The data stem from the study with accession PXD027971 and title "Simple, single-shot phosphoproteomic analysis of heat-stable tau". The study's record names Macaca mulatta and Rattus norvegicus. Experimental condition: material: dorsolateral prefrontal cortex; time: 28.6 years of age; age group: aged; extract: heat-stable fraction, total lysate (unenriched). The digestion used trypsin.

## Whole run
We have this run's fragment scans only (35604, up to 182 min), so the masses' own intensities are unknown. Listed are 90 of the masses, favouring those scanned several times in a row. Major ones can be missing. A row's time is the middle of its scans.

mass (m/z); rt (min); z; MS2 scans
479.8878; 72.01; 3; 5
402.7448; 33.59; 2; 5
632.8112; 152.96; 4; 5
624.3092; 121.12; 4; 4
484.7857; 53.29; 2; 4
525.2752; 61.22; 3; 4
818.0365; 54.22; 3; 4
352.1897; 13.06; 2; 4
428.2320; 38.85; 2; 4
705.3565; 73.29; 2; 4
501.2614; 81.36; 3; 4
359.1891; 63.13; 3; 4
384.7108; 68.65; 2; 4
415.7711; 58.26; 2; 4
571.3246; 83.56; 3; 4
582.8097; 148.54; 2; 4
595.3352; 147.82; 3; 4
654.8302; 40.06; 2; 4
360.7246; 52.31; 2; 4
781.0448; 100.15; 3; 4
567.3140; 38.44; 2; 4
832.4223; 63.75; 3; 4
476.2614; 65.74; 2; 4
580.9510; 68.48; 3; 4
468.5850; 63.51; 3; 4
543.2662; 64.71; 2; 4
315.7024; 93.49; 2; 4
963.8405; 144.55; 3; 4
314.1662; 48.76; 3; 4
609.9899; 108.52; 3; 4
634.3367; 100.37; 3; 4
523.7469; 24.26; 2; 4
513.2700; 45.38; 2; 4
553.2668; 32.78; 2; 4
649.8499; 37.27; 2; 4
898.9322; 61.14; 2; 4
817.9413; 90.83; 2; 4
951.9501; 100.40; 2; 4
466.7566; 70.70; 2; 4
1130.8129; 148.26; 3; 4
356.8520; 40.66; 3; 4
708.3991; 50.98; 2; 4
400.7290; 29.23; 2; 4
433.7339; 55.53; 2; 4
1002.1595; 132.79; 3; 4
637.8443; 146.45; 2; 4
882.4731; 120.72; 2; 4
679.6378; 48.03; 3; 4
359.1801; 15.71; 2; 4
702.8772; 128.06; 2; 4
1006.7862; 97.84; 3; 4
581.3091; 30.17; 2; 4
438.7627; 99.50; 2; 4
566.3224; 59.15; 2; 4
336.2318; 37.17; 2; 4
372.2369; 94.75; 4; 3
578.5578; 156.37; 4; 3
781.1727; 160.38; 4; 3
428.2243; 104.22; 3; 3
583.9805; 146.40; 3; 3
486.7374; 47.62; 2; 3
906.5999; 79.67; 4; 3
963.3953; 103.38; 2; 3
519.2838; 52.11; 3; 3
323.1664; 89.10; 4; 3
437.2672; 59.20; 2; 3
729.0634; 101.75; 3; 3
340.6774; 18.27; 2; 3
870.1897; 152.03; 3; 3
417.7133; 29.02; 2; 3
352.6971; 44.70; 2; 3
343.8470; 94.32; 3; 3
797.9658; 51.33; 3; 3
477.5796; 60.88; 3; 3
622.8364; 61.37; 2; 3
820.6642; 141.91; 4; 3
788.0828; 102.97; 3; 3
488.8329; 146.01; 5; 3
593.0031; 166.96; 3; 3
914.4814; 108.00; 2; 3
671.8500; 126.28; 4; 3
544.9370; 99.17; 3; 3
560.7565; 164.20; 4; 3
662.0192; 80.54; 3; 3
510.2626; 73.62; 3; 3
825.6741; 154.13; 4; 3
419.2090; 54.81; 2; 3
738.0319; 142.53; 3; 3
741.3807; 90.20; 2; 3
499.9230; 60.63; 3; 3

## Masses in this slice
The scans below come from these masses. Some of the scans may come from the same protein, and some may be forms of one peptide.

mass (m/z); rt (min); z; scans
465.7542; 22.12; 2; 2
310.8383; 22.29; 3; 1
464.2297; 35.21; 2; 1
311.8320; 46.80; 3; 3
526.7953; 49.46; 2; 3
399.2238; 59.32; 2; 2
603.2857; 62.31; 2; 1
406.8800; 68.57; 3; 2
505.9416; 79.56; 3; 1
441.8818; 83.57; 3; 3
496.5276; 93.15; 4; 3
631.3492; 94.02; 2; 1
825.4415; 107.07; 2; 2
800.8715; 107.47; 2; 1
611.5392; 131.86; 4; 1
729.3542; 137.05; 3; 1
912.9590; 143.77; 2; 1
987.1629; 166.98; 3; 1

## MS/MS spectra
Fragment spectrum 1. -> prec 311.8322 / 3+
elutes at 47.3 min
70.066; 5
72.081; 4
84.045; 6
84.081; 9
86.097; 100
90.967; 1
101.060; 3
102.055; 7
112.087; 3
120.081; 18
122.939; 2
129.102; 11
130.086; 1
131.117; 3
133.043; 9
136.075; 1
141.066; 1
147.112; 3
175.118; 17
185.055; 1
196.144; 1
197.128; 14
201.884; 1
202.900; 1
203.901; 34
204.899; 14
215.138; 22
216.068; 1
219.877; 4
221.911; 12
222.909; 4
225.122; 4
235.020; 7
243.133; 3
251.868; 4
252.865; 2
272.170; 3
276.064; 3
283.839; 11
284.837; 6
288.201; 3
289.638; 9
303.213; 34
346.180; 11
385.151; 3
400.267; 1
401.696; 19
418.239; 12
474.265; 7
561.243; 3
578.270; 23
Fragment matches: 175.118 y1 +R; 303.213 y2 +K; 418.239 y3 +D; 578.270 y4 +C[Carbamidomethyl]; 289.638 y4++; 346.180 y5++ +L; 243.133 b2 +LE; 561.243 y4-NH3; 401.696 y6-H2O++; 225.122 b2-H2O; 215.138 a2; 276.064 int. C[Carbamidomethyl]D; 84.045 imm. E-H2O; 84.081 imm. K-NH3; 86.097 imm. L/I; 102.055 imm. E; 112.087 imm. R-NH3; 133.043 imm. C(cam)
Plausible peptides:
- LELC[Carbamidomethyl]DKR (99%)
Protein: Cytochrome b-c1 complex subunit 6 (EGK_00714, G7MGR1)

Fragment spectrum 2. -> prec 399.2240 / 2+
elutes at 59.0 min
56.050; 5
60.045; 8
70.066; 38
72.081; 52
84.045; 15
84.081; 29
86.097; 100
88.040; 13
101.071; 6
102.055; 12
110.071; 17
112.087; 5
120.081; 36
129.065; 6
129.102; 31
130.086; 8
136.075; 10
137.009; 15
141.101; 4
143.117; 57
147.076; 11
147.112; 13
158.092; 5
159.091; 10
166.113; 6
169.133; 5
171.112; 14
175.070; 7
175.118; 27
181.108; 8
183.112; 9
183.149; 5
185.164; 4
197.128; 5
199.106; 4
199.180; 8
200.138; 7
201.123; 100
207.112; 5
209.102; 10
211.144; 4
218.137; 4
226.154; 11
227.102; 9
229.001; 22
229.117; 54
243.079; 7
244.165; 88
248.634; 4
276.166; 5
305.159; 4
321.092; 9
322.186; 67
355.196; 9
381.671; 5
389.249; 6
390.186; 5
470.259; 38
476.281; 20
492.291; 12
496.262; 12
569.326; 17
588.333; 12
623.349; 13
Fragment matches: 147.112 y1 +K; 244.165 y2 +P; 470.259 y4 +PE; 569.326 y5 +V; 229.117 b2 +LD; 129.102 y1-H2O; 130.086 y1-NH3; 226.154 y2-H2O; 355.196 y3-H2O; 201.123 a2; 169.133 int. VP-CO; 197.128 int. VP; 199.106 int. PE-CO; 227.102 int. PE; 70.066 imm. P; 72.081 imm. V; 84.045 imm. E-H2O; 84.081 imm. K-NH3; 86.097 imm. L/I; 88.040 imm. D; 102.055 imm. E
Plausible peptides:
- LDVPEPK (95%)
Protein: Obscurin, cytoskeletal calmodulin and titin-interacting RhoGEF (Obscn, A0A0G2JUP3, Rattus norvegicus)

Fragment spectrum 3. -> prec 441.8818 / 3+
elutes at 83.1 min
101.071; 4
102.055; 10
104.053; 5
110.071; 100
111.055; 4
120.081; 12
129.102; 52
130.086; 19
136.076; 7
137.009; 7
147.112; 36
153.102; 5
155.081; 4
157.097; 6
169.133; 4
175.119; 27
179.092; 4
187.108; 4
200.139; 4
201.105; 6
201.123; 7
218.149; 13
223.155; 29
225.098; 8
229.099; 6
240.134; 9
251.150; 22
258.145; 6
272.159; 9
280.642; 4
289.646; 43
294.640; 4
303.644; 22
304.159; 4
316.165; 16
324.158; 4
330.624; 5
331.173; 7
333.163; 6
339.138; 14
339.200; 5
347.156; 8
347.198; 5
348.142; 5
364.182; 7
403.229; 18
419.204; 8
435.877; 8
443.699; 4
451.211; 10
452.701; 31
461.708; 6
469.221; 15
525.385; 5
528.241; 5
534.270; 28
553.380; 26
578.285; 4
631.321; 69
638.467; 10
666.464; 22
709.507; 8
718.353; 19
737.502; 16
Fragment matches: 175.119 y1 +R; 304.159 y2 +E; 403.229 y3 +V; 534.270 y4 +M; 631.321 y5 +P; 316.165 y5++; 718.353 y6 +S; 251.150 b2 +HI; 469.221 b4 +MS; 303.644 b5++ +H; 347.156 b6++ +S; 419.204 y7-H2O++; 528.241 y9-H2O++; 364.182 b3-H2O; 451.211 b4-H2O; 294.640 b5-H2O++; 223.155 a2; 435.877 precursor-H2O+++; 201.105 int. PM-CO; 225.098 int. SH; 229.099 int. PM; 102.055 imm. E; 104.053 imm. M; 110.071 imm. H
Plausible peptides:
- HIMSHSPMVER (99%)
Protein: Synaptopodin (EGK_17028, G7MVM7)

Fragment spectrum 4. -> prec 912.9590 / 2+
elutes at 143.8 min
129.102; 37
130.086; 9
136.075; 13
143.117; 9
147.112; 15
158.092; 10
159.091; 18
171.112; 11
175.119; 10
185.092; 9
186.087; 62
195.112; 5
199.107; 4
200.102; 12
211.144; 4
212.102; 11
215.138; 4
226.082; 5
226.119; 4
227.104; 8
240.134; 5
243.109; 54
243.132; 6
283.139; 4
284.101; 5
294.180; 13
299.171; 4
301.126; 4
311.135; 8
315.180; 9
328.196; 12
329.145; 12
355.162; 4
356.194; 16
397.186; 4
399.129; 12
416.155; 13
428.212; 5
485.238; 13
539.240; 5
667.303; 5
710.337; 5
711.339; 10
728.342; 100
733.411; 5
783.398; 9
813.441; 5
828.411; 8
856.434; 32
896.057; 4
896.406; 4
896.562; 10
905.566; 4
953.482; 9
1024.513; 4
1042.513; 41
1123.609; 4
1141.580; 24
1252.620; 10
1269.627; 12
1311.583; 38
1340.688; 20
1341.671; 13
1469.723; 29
Fragment matches: 147.112 y1 +K; 294.180 y2 +F; 397.186 y3 +C; 728.342 y6 +PSF; 856.434 y7 +K; 1042.513 y8 +W; 1141.580 y9 +V; 1269.627 y10 +Q; 1340.688 y11 +A; 1469.723 y12 +E; 186.087 b2 +NA; 243.109 b3 +G; 356.194 b4 +I; 485.238 b5 +E; 783.398 b8 +AQV; 129.102 y1-H2O; 130.086 y1-NH3; 710.337 y6-H2O; 1024.513 y8-H2O; 1252.620 y10-NH3; 226.082 b3-NH3; 539.240 b6-NH3; 667.303 b7-NH3; 158.092 a2; 328.196 a4; 143.117 int. GI-CO; 171.112 int. GI; 185.092 int. PS; 200.102 int. AQ; 215.138 int. IE-CO; 243.132 int. IE; 299.171 int. AQV; 311.135 int. EAQ-H2O; 315.180 int. WK; 329.145 int. EAQ; 428.212 int. EAQV; 159.091 imm. W
Plausible peptides:
- NAGIEAQVWKPSFCFK (99%)
Protein: Synaptopodin (EGK_17028, G7MVM7)

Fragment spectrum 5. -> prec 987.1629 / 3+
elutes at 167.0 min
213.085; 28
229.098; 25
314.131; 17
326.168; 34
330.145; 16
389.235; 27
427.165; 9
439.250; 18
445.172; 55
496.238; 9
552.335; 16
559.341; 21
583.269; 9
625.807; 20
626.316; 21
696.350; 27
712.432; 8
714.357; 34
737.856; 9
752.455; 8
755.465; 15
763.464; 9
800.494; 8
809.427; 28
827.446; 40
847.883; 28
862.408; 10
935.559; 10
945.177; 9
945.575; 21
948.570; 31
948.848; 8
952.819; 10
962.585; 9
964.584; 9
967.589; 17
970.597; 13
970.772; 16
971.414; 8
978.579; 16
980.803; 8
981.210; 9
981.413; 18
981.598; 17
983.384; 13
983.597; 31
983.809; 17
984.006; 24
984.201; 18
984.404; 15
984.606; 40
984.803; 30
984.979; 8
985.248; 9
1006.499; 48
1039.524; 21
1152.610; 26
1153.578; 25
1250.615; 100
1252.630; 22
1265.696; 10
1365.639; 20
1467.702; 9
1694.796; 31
Fragment matches: 389.235 y3 +IEK; 559.341 y5 +AV; 1006.499 y10; 1153.578 y11 +F; 1250.615 y12 +P; 625.807 y12++; 1365.639 y13 +D; 1694.796 y16 +PMT; 847.883 y16++; 714.357 b7; 827.446 b8 +L; 1039.524 b10 +PD; 1152.610 b11 +L; 1265.696 b12 +L; 583.269 b6-H2O; 696.350 b7-H2O; 809.427 b8-H2O; 314.131 int. PDT; 326.168 int. LPD; 330.145 int. PMT; 439.250 int. LLPD; 445.172 int. PMTD
Plausible peptides:
- SPDTSLLLPDLLPMTDPFGSTSDAVIEK (90%)
Protein: AP2-associated protein kinase 1 (EGK_05406, A0A8J8YR89)

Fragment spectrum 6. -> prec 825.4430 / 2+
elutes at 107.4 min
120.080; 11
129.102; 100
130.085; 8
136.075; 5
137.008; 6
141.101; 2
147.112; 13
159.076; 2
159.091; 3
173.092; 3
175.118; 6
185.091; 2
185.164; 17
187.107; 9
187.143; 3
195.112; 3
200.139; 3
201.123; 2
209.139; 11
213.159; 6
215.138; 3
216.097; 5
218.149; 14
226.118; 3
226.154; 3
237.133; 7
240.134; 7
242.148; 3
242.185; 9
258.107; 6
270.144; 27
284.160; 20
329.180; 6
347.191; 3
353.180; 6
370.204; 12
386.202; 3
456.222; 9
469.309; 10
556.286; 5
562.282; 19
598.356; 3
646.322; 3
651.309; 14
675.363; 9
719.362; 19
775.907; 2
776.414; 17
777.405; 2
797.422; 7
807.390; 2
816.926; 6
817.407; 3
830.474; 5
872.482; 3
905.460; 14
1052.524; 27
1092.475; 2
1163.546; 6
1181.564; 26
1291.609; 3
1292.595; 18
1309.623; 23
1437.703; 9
Fragment matches: 147.112 y1 +K; 218.149 y2 +A; 347.191 y3 +E; 562.282 y5 +SQ; 675.363 y6 +L; 776.414 y7 +T; 905.460 y8 +E; 1052.524 y9 +F; 1181.564 y10 +E; 1309.623 y11 +Q; 719.362 y12++ +K; 775.907 y13++ +L; 213.159 b2 +VL; 469.309 b4 +KQ; 598.356 b5 +E; 129.102 y1-H2O; 130.085 y1-NH3; 200.139 y2-H2O; 201.123 y2-NH3; 329.180 y3-H2O; 1163.546 y10-H2O; 1291.609 y11-H2O; 1292.595 y11-NH3; 185.164 a2; 816.926 precursor-NH3++; 187.143 int. TL-CO; 215.138 int. TL; 216.097 int. SQ; 242.185 int. LK; 258.107 int. QE; 386.202 int. KQE; 120.080 imm. F
Plausible peptides:
- VLKQEFETLSQEAK (99%)
Protein: Early endosome antigen 1 (EEA1, A0A5F7ZEM7)

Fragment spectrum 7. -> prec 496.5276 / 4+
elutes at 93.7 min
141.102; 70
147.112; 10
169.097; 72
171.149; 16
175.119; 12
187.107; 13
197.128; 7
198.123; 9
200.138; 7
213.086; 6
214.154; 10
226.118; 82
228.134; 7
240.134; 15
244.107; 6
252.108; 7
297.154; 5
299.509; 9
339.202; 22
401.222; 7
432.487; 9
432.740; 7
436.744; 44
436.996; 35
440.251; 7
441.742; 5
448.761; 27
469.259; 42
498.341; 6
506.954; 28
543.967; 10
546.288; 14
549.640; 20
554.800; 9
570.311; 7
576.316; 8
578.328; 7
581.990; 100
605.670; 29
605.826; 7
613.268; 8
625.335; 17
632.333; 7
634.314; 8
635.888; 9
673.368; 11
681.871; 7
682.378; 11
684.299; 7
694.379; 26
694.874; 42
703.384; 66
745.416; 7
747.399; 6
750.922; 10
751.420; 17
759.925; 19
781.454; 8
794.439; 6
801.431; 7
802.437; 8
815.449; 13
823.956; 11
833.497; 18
Fragment matches: 175.119 y1 +R; 448.761 y7++; 299.509 y7+++; 554.800 y9++ +PD; 703.384 y12++ +PSI; 469.259 y12+++; 759.925 y13++ +L; 506.954 y13+++; 823.956 y14++ +Q; 549.640 y14+++; 581.990 y15+++ +P; 436.744 y15++++; 605.670 y16+++ +A; 169.097 b2 +AP; 240.134 b3 +A; 578.328 b6 +PQL; 440.251 y7-NH3++; 546.288 y9-NH3++; 694.379 y12-H2O++; 694.874 y12-NH3++; 750.922 y13-H2O++; 751.420 y13-NH3++; 815.449 y14-NH3++; 141.102 a2; 198.123 int. PQ-CO; 213.086 int. PD; 226.118 int. PQ; 297.154 int. APQ; 339.202 int. PQL; 436.996 y15++++ isotope
Plausible peptides:
- APAPQLPSIPDRSPRPQR (90%)
Protein: Synaptopodin (EGK_17028, G7MVM7)

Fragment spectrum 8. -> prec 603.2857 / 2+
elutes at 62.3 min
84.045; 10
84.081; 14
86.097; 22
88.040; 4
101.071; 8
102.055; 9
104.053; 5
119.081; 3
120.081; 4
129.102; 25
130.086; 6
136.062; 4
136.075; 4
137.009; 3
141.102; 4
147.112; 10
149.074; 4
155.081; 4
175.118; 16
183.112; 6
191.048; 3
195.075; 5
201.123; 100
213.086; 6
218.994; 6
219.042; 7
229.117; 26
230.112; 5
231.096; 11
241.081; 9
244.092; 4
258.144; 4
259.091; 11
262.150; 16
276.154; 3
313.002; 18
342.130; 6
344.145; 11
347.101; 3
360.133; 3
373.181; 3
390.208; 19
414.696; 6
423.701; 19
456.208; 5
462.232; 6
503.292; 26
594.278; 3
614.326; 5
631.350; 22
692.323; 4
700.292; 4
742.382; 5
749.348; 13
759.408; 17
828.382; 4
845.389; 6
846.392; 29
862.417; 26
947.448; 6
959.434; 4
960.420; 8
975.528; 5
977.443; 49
Fragment matches: 175.118 y1 +R; 262.150 y2 +S; 390.208 y3 +Q; 503.292 y4 +L; 631.350 y5 +Q; 759.408 y6 +Q; 862.417 y7 +C; 977.443 y8 +D; 229.117 b2 +DL; 344.145 b3 +D; 373.181 y3-NH3; 614.326 y5-NH3; 742.382 y6-NH3; 845.389 y7-NH3; 959.434 y8-H2O; 960.420 y8-NH3; 88.040 a1; 201.123 a2; 594.278 precursor-H2O++; 191.048 int. DC-CO; 219.042 int. DC; 347.101 int. DCQ; 360.133 int. CQQ; 84.045 imm. Q-NH3; 86.097 imm. L/I; 101.071 imm. Q
Plausible peptides:
- DLDCQQLQSR (99%)
Protein: Early endosome antigen 1 (EEA1, A0A5F7ZEM7)

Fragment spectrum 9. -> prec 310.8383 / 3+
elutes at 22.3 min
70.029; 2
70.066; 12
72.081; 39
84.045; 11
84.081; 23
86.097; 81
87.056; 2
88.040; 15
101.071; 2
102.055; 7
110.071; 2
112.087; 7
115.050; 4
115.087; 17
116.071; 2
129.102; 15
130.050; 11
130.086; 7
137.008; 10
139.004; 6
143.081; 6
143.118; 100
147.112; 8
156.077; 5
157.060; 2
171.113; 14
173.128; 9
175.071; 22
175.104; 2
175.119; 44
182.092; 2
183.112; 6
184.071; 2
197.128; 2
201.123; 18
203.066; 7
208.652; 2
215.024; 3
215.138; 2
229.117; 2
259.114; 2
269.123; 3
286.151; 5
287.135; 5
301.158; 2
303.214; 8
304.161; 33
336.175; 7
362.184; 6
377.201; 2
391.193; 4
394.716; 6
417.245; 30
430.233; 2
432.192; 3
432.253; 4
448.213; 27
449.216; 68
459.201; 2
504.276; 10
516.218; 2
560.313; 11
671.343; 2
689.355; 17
Fragment matches: 175.119 y1 +R; 303.214 y2 +K; 432.253 y3 +E; 560.313 y4 +Q; 689.355 y5 +E; 394.716 y6++ +V; 430.233 y7++ +A; 143.081 b2 +AA; 671.343 y5-H2O; 336.175 y5-H2O++; 115.087 a2; 72.081 imm. V; 84.045 imm. E-H2O; 84.081 imm. K-NH3; 101.071 imm. Q; 102.055 imm. E; 112.087 imm. R-NH3
Plausible peptides:
- AAVEQEKR (99%)
Protein: Early endosome antigen 1 (EEA1, A0A5F7ZEM7)

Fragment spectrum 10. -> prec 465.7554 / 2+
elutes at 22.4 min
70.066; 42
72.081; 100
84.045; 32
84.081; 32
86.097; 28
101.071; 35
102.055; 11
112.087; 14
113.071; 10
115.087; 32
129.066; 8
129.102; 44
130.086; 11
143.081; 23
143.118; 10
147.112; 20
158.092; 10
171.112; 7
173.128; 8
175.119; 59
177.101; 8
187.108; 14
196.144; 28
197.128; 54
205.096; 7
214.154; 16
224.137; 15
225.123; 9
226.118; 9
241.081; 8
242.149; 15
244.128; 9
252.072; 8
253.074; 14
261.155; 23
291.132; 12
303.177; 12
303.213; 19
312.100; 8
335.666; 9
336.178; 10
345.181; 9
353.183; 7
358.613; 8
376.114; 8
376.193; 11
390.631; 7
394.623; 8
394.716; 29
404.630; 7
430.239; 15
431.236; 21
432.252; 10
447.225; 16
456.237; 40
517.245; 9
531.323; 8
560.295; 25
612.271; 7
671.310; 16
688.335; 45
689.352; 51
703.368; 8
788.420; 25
The same neutral mass as scan 9, in a different charge state and at about the same time. Recurring here: scan 9's b2, y1, y2, y3, y5 and y6++.
Fragment matches: 175.119 y1 +R; 303.213 y2 +K; 432.252 y3 +E; 689.352 y5 +EQ; 345.181 y5++; 788.420 y6 +V; 394.716 y6++; 143.081 b2 +AA; 242.149 b3 +V; 158.092 y1-NH3; 336.178 y5-H2O++; 224.137 b3-H2O; 353.183 b4-H2O; 115.087 a2; 214.154 a3; 72.081 imm. V; 84.045 imm. E-H2O; 84.081 imm. K-NH3; 101.071 imm. Q; 102.055 imm. E; 112.087 imm. R-NH3
Plausible peptides:
- AAVEQEKR (99%)
Protein: Early endosome antigen 1 (EEA1, A0A5F7ZEM7)

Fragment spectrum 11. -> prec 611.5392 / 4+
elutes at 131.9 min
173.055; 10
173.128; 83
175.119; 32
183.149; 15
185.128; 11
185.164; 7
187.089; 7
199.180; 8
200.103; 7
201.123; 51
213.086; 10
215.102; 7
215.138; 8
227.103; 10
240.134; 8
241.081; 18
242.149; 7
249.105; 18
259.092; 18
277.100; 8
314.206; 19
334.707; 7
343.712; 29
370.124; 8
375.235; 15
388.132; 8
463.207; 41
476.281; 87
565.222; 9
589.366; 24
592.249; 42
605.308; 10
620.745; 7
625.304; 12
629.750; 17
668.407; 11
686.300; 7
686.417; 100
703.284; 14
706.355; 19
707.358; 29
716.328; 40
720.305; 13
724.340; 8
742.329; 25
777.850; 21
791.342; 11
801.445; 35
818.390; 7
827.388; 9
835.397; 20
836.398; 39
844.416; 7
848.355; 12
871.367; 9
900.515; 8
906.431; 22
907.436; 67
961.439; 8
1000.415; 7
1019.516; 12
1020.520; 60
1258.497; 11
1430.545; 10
Fragment matches: 175.119 y1 +R; 375.235 y3 +TV; 476.281 y4 +T; 589.366 y5 +L; 686.417 y6 +P; 343.712 y6++; 801.445 y7 +D; 900.515 y8 +V; 173.055 b2 +GD; 1430.545 b12; 668.407 y6-H2O; 334.707 y6-H2O++; 370.124 int. EEE-H2O; 388.132 int. EEE; 742.329 int. PEKEEE
Plausible peptides:
- GDPEKEEEEEEELVDPLTTVR (90%)
Protein: Cytochrome b-c1 complex subunit 6 (EGK_00714, G7MGR1)

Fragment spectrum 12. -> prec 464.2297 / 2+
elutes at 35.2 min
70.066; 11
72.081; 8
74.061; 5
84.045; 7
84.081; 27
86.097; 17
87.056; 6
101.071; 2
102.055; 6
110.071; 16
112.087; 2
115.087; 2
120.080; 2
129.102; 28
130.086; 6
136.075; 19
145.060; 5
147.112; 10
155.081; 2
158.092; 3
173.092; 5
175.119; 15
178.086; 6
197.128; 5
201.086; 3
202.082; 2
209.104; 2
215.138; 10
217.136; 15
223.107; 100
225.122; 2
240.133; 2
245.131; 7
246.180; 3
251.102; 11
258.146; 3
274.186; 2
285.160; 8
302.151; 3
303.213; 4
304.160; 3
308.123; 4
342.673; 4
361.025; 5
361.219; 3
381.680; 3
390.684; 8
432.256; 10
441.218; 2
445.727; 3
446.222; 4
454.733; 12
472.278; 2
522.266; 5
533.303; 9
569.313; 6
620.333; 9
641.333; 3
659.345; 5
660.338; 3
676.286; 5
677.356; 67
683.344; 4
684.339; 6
Fragment matches: 175.119 y1 +R; 274.186 y2 +V; 361.219 y3 +S; 432.256 y4 +A; 533.303 y5 +T; 620.333 y6 +S; 677.356 y7 +G; 251.102 b2 +SY; 308.123 b3 +G; 158.092 y1-NH3; 659.345 y7-H2O; 223.107 a2; 145.060 int. GS; 155.081 int. TA-H2O; 173.092 int. TA; 240.133 int. ASV-H2O; 258.146 int. ASV; 72.081 imm. V; 74.061 imm. T; 112.087 imm. R-NH3; 136.075 imm. Y
Plausible peptides:
- SYGSTASVR (99%)
Protein: LysM and putative peptidoglycan-binding domain-containing protein 2 (LYSMD2, H9FSH5)

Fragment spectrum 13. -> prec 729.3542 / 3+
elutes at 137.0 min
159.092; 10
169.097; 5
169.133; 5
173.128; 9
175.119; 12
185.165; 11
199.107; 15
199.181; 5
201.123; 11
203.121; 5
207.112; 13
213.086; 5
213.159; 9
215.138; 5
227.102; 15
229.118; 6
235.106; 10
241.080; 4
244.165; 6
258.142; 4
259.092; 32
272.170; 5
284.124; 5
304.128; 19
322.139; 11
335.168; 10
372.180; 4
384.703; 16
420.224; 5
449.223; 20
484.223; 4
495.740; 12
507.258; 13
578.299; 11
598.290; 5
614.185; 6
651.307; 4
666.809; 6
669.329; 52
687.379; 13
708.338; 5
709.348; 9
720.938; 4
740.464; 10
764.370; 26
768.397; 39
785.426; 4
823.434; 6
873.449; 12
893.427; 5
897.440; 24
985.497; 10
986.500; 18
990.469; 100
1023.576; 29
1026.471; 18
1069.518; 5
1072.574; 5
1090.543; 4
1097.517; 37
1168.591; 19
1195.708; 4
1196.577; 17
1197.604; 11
Fragment matches: 420.224 y3 +C[Carbamidomethyl]LK; 507.258 y4 +S; 578.299 y5 +A; 764.370 y6 +W; 990.469 y8 +PE; 495.740 y8++; 598.290 b6; 669.329 b7 +A; 335.168 b7++; 768.397 b8 +V; 384.703 b8++; 897.440 b9 +E; 449.223 b9++; 1026.471 b10 +E; 1097.517 b11 +A; 1196.577 b12 +V; 1069.518 a11; 1168.591 a12; 169.097 int. PA; 199.107 int. PE-CO; 201.123 int. VE-CO; 227.102 int. PE; 229.118 int. VE; 241.080 int. EE-H2O; 259.092 int. EE; 159.092 imm. W
Plausible peptides:
- DRASPAAVEEAVPEWASC[Carbamidomethyl]LK (99%)
Protein: Synaptopodin (EGK_17028, G7MVM7)

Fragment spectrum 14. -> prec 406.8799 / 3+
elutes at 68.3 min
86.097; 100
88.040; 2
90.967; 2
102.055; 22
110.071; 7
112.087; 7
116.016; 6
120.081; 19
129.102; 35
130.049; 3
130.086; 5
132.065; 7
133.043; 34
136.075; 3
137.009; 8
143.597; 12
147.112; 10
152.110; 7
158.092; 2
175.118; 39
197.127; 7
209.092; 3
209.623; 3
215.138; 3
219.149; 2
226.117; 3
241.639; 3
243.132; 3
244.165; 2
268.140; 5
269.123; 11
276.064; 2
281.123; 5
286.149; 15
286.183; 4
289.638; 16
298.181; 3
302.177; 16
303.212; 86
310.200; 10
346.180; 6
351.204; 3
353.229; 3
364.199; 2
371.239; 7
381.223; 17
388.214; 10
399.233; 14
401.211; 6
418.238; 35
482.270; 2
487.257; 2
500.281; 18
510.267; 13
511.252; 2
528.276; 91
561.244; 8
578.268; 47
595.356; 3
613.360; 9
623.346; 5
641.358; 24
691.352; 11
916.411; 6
Against scan 1, this peptide measures about 285.14 Da heavier. Shared peaks include scan 1's y1, y2, y3, y4, y4++ and y5++. Shifted by that mass: scan 1's b2 to 528.276 (b4 here).
Fragment matches: 175.118 y1 +R; 303.212 y2 +K; 152.110 y2++; 418.238 y3 +D; 209.623 y3++; 578.268 y4 +C[Carbamidomethyl]; 289.638 y4++; 691.352 y5 +L; 346.180 y5++; 286.149 b2 +ER; 399.233 b3 +L; 528.276 b4 +E; 641.358 b5 +L; 916.411 b7 +C[Carbamidomethyl]D; 158.092 y1-NH3; 286.183 y2-NH3; 143.597 y2-NH3++; 401.211 y3-NH3; 561.244 y4-NH3; 281.123 y4-NH3++; 268.140 b2-H2O; 269.123 b2-NH3; 381.223 b3-H2O; 510.267 b4-H2O; 511.252 b4-NH3; 623.346 b5-H2O; 102.055 a1; 371.239 a3; 500.281 a4; 613.360 a5; 215.138 int. LE-CO; 243.132 int. LE; 276.064 int. C[Carbamidomethyl]D; 86.097 imm. L/I; 88.040 imm. D; 112.087 imm. R-NH3; 133.043 imm. C(cam)
Plausible peptides:
- ERLELC[Carbamidomethyl]DKR (99%)
Protein: Cytochrome b-c1 complex subunit 6 (EGK_00714, G7MGR1)

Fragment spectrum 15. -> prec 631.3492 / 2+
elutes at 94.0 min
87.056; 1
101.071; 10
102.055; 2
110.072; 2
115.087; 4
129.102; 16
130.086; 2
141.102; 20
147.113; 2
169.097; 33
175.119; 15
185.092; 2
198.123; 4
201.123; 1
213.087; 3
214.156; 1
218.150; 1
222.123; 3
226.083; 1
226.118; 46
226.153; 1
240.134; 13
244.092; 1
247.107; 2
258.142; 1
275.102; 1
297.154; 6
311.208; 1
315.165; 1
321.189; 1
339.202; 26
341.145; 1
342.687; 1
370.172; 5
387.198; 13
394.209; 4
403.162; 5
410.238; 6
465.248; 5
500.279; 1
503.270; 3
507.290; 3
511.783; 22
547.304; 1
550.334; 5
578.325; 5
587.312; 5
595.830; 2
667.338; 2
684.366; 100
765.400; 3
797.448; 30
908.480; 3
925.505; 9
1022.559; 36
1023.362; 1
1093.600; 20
Against scan 7, the neutral mass is about 721.40 Da lighter. Shared peaks include that scan's b2, b3, b6 and y1. Moved by the same mass, divided by the ion's charge: scan 7's y12++ to 342.687 (y6++ here).
Fragment matches: 175.119 y1 +R; 387.198 y3 +PD; 500.279 y4 +I; 587.312 y5 +S; 684.366 y6 +P; 342.687 y6++; 797.448 y7 +L; 925.505 y8 +Q; 1022.559 y9 +P; 511.783 y9++; 1093.600 y10 +A; 547.304 y10++; 595.830 y11++ +P; 169.097 b2 +AP; 240.134 b3 +A; 465.248 b5 +PQ; 578.325 b6 +L; 370.172 y3-NH3; 667.338 y6-NH3; 908.480 y8-NH3; 503.270 y9-NH3++; 222.123 b3-H2O; 141.102 a2; 550.334 a6; 185.092 int. PS; 198.123 int. PQ-CO; 201.123 int. SI; 213.087 int. PD; 226.118 int. PQ; 297.154 int. APQ; 339.202 int. PQL; 394.209 int. PAPQ; 410.238 int. APQL; 507.290 int. PAPQL; 101.071 imm. Q
Plausible peptides:
- APAPQLPSIPDR (99%)
Protein: Synaptopodin (EGK_17028, G7MVM7)

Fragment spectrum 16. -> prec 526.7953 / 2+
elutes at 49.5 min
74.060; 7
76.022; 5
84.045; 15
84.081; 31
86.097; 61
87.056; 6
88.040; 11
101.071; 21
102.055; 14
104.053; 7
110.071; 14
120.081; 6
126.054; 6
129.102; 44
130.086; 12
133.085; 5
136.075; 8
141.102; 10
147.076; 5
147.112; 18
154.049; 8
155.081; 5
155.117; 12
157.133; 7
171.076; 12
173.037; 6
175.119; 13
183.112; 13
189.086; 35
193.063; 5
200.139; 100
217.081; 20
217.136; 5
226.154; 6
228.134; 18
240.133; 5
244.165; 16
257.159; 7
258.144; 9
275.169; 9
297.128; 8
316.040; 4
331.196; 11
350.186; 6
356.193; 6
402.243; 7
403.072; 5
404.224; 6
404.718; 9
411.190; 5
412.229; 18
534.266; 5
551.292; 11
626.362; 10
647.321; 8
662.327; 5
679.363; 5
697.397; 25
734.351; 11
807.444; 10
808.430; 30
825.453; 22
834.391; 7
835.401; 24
Fragment matches: 147.112 y1 +K; 275.169 y2 +Q; 412.229 y3 +H; 626.362 y5 +TL; 697.397 y6 +A; 825.453 y7 +Q; 228.134 b2 +NI; 356.193 b3 +Q; 129.102 y1-H2O; 130.086 y1-NH3; 257.159 y2-H2O; 258.144 y2-NH3; 807.444 y7-H2O; 808.430 y7-NH3; 404.224 y7-H2O++; 404.718 y7-NH3++; 87.056 a1; 200.139 a2; 74.060 imm. T; 84.045 imm. Q-NH3; 84.081 imm. K-NH3; 86.097 imm. L/I; 101.071 imm. Q; 110.071 imm. H
Plausible peptides:
- NIQATLHQK (99%)
Protein: Early endosome antigen 1 (EEA1, A0A5F7ZEM7)

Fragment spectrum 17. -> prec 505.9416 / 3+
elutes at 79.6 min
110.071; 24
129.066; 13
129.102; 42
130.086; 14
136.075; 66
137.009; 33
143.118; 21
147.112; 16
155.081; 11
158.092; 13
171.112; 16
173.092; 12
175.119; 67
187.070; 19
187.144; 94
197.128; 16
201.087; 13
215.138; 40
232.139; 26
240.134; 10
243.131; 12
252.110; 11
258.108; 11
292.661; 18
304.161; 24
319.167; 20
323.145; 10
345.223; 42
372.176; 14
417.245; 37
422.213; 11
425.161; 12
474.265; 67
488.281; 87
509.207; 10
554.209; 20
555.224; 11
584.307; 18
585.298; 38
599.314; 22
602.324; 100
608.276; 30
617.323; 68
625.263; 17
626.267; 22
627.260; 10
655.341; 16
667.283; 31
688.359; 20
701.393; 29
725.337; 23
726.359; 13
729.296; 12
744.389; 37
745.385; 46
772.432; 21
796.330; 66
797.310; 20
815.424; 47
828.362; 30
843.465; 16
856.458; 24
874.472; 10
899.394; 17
Fragment matches: 175.119 y1 +R; 232.139 y2 +G; 345.223 y3 +L; 474.265 y4 +E; 602.324 y5 +Q; 701.393 y6 +V; 772.432 y7 +A; 843.465 y8 +A; 744.389 b7; 815.424 b8 +A; 158.092 y1-NH3; 585.298 y5-NH3; 292.661 y5-H2O++; 655.341 b6-H2O
Plausible peptides:
- KLDNTTAAVQELGR (99%)
Protein: Early endosome antigen 1 (EEA1, A0A5F7ZEM7)

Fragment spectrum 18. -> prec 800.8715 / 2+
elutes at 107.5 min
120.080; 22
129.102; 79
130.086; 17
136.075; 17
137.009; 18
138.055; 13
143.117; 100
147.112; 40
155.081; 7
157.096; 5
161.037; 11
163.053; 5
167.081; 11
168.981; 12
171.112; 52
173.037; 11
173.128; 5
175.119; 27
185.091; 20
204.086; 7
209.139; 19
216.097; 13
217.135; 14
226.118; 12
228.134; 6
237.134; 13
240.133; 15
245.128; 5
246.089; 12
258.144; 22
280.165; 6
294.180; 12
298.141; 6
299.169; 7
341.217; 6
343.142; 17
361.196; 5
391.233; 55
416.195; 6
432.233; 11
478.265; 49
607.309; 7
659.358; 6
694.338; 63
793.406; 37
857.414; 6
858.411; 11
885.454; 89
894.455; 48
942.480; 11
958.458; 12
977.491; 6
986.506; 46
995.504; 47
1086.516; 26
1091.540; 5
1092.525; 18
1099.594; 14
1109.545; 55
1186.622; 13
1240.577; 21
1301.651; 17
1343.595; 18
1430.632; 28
Fragment matches: 147.112 y1 +K; 294.180 y2 +F; 391.233 y3 +P; 478.265 y4 +S; 607.309 y5 +E; 694.338 y6 +S; 793.406 y7 +V; 894.455 y8 +T; 995.504 y9 +T; 1109.545 y10 +N; 1240.577 y11 +M; 129.102 y1-H2O; 130.086 y1-NH3; 977.491 y9-H2O; 1091.540 y10-H2O; 1092.525 y10-NH3; 343.142 b3-H2O; 173.128 a2; 120.080 imm. F
Plausible peptides:
- ISC[Carbamidomethyl]MNTTVSESPFK (99%)
Protein: Inorganic pyrophosphatase (PPA1, F7F6W4)

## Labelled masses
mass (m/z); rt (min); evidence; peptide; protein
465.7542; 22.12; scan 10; AAVEQEKR; EEA1
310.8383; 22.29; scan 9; AAVEQEKR; EEA1
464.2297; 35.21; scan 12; SYGSTASVR; LYSMD2
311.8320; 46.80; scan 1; LELC[Carbamidomethyl]DKR; Cytochrome b-c1 complex subunit 6 (G7MGR1)
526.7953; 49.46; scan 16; NIQATLHQK; EEA1
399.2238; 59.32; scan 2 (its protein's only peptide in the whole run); LDVPEPK; Obscn (rests on one peptide)
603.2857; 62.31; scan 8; DLDCQQLQSR; EEA1
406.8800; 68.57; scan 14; ERLELC[Carbamidomethyl]DKR; Cytochrome b-c1 complex subunit 6 (G7MGR1)
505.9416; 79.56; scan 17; KLDNTTAAVQELGR; EEA1
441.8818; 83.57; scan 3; HIMSHSPMVER; Synaptopodin (G7MVM7)
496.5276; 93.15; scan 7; APAPQLPSIPDRSPRPQR; Synaptopodin (G7MVM7)
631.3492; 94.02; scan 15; APAPQLPSIPDR; Synaptopodin (G7MVM7)
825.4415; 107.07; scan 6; VLKQEFETLSQEAK; EEA1
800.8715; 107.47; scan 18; ISC[Carbamidomethyl]MNTTVSESPFK; PPA1
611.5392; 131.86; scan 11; GDPEKEEEEEEELVDPLTTVR; Cytochrome b-c1 complex subunit 6 (G7MGR1)
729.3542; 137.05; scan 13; DRASPAAVEEAVPEWASC[Carbamidomethyl]LK; Synaptopodin (G7MVM7)
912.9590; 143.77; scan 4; NAGIEAQVWKPSFCFK; Synaptopodin (G7MVM7)
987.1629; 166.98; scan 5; SPDTSLLLPDLLPMTDPFGSTSDAVIEK; AP2-associated protein kinase 1 (A0A8J8YR89)

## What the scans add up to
- Scans 1, 11 and 14: 3 peptides of Cytochrome b-c1 complex subunit 6 (EGK_00714, G7MGR1). These scans cover residues 14-34 and 48-56 of its 91 residues.
- Scans 3, 4, 7, 13 and 15: 5 peptides of Synaptopodin (EGK_17028, G7MVM7). These scans cover residues 513-541, 682-701 and 914-929 of its 929 residues.
- Scans 6, 8, 9, 10, 16 and 17: 5 peptides of Early endosome antigen 1 (EEA1, A0A5F7ZEM7). These scans cover residues 376-394, 853-866, 1226-1233 and 1361-1374 of its 1453 residues.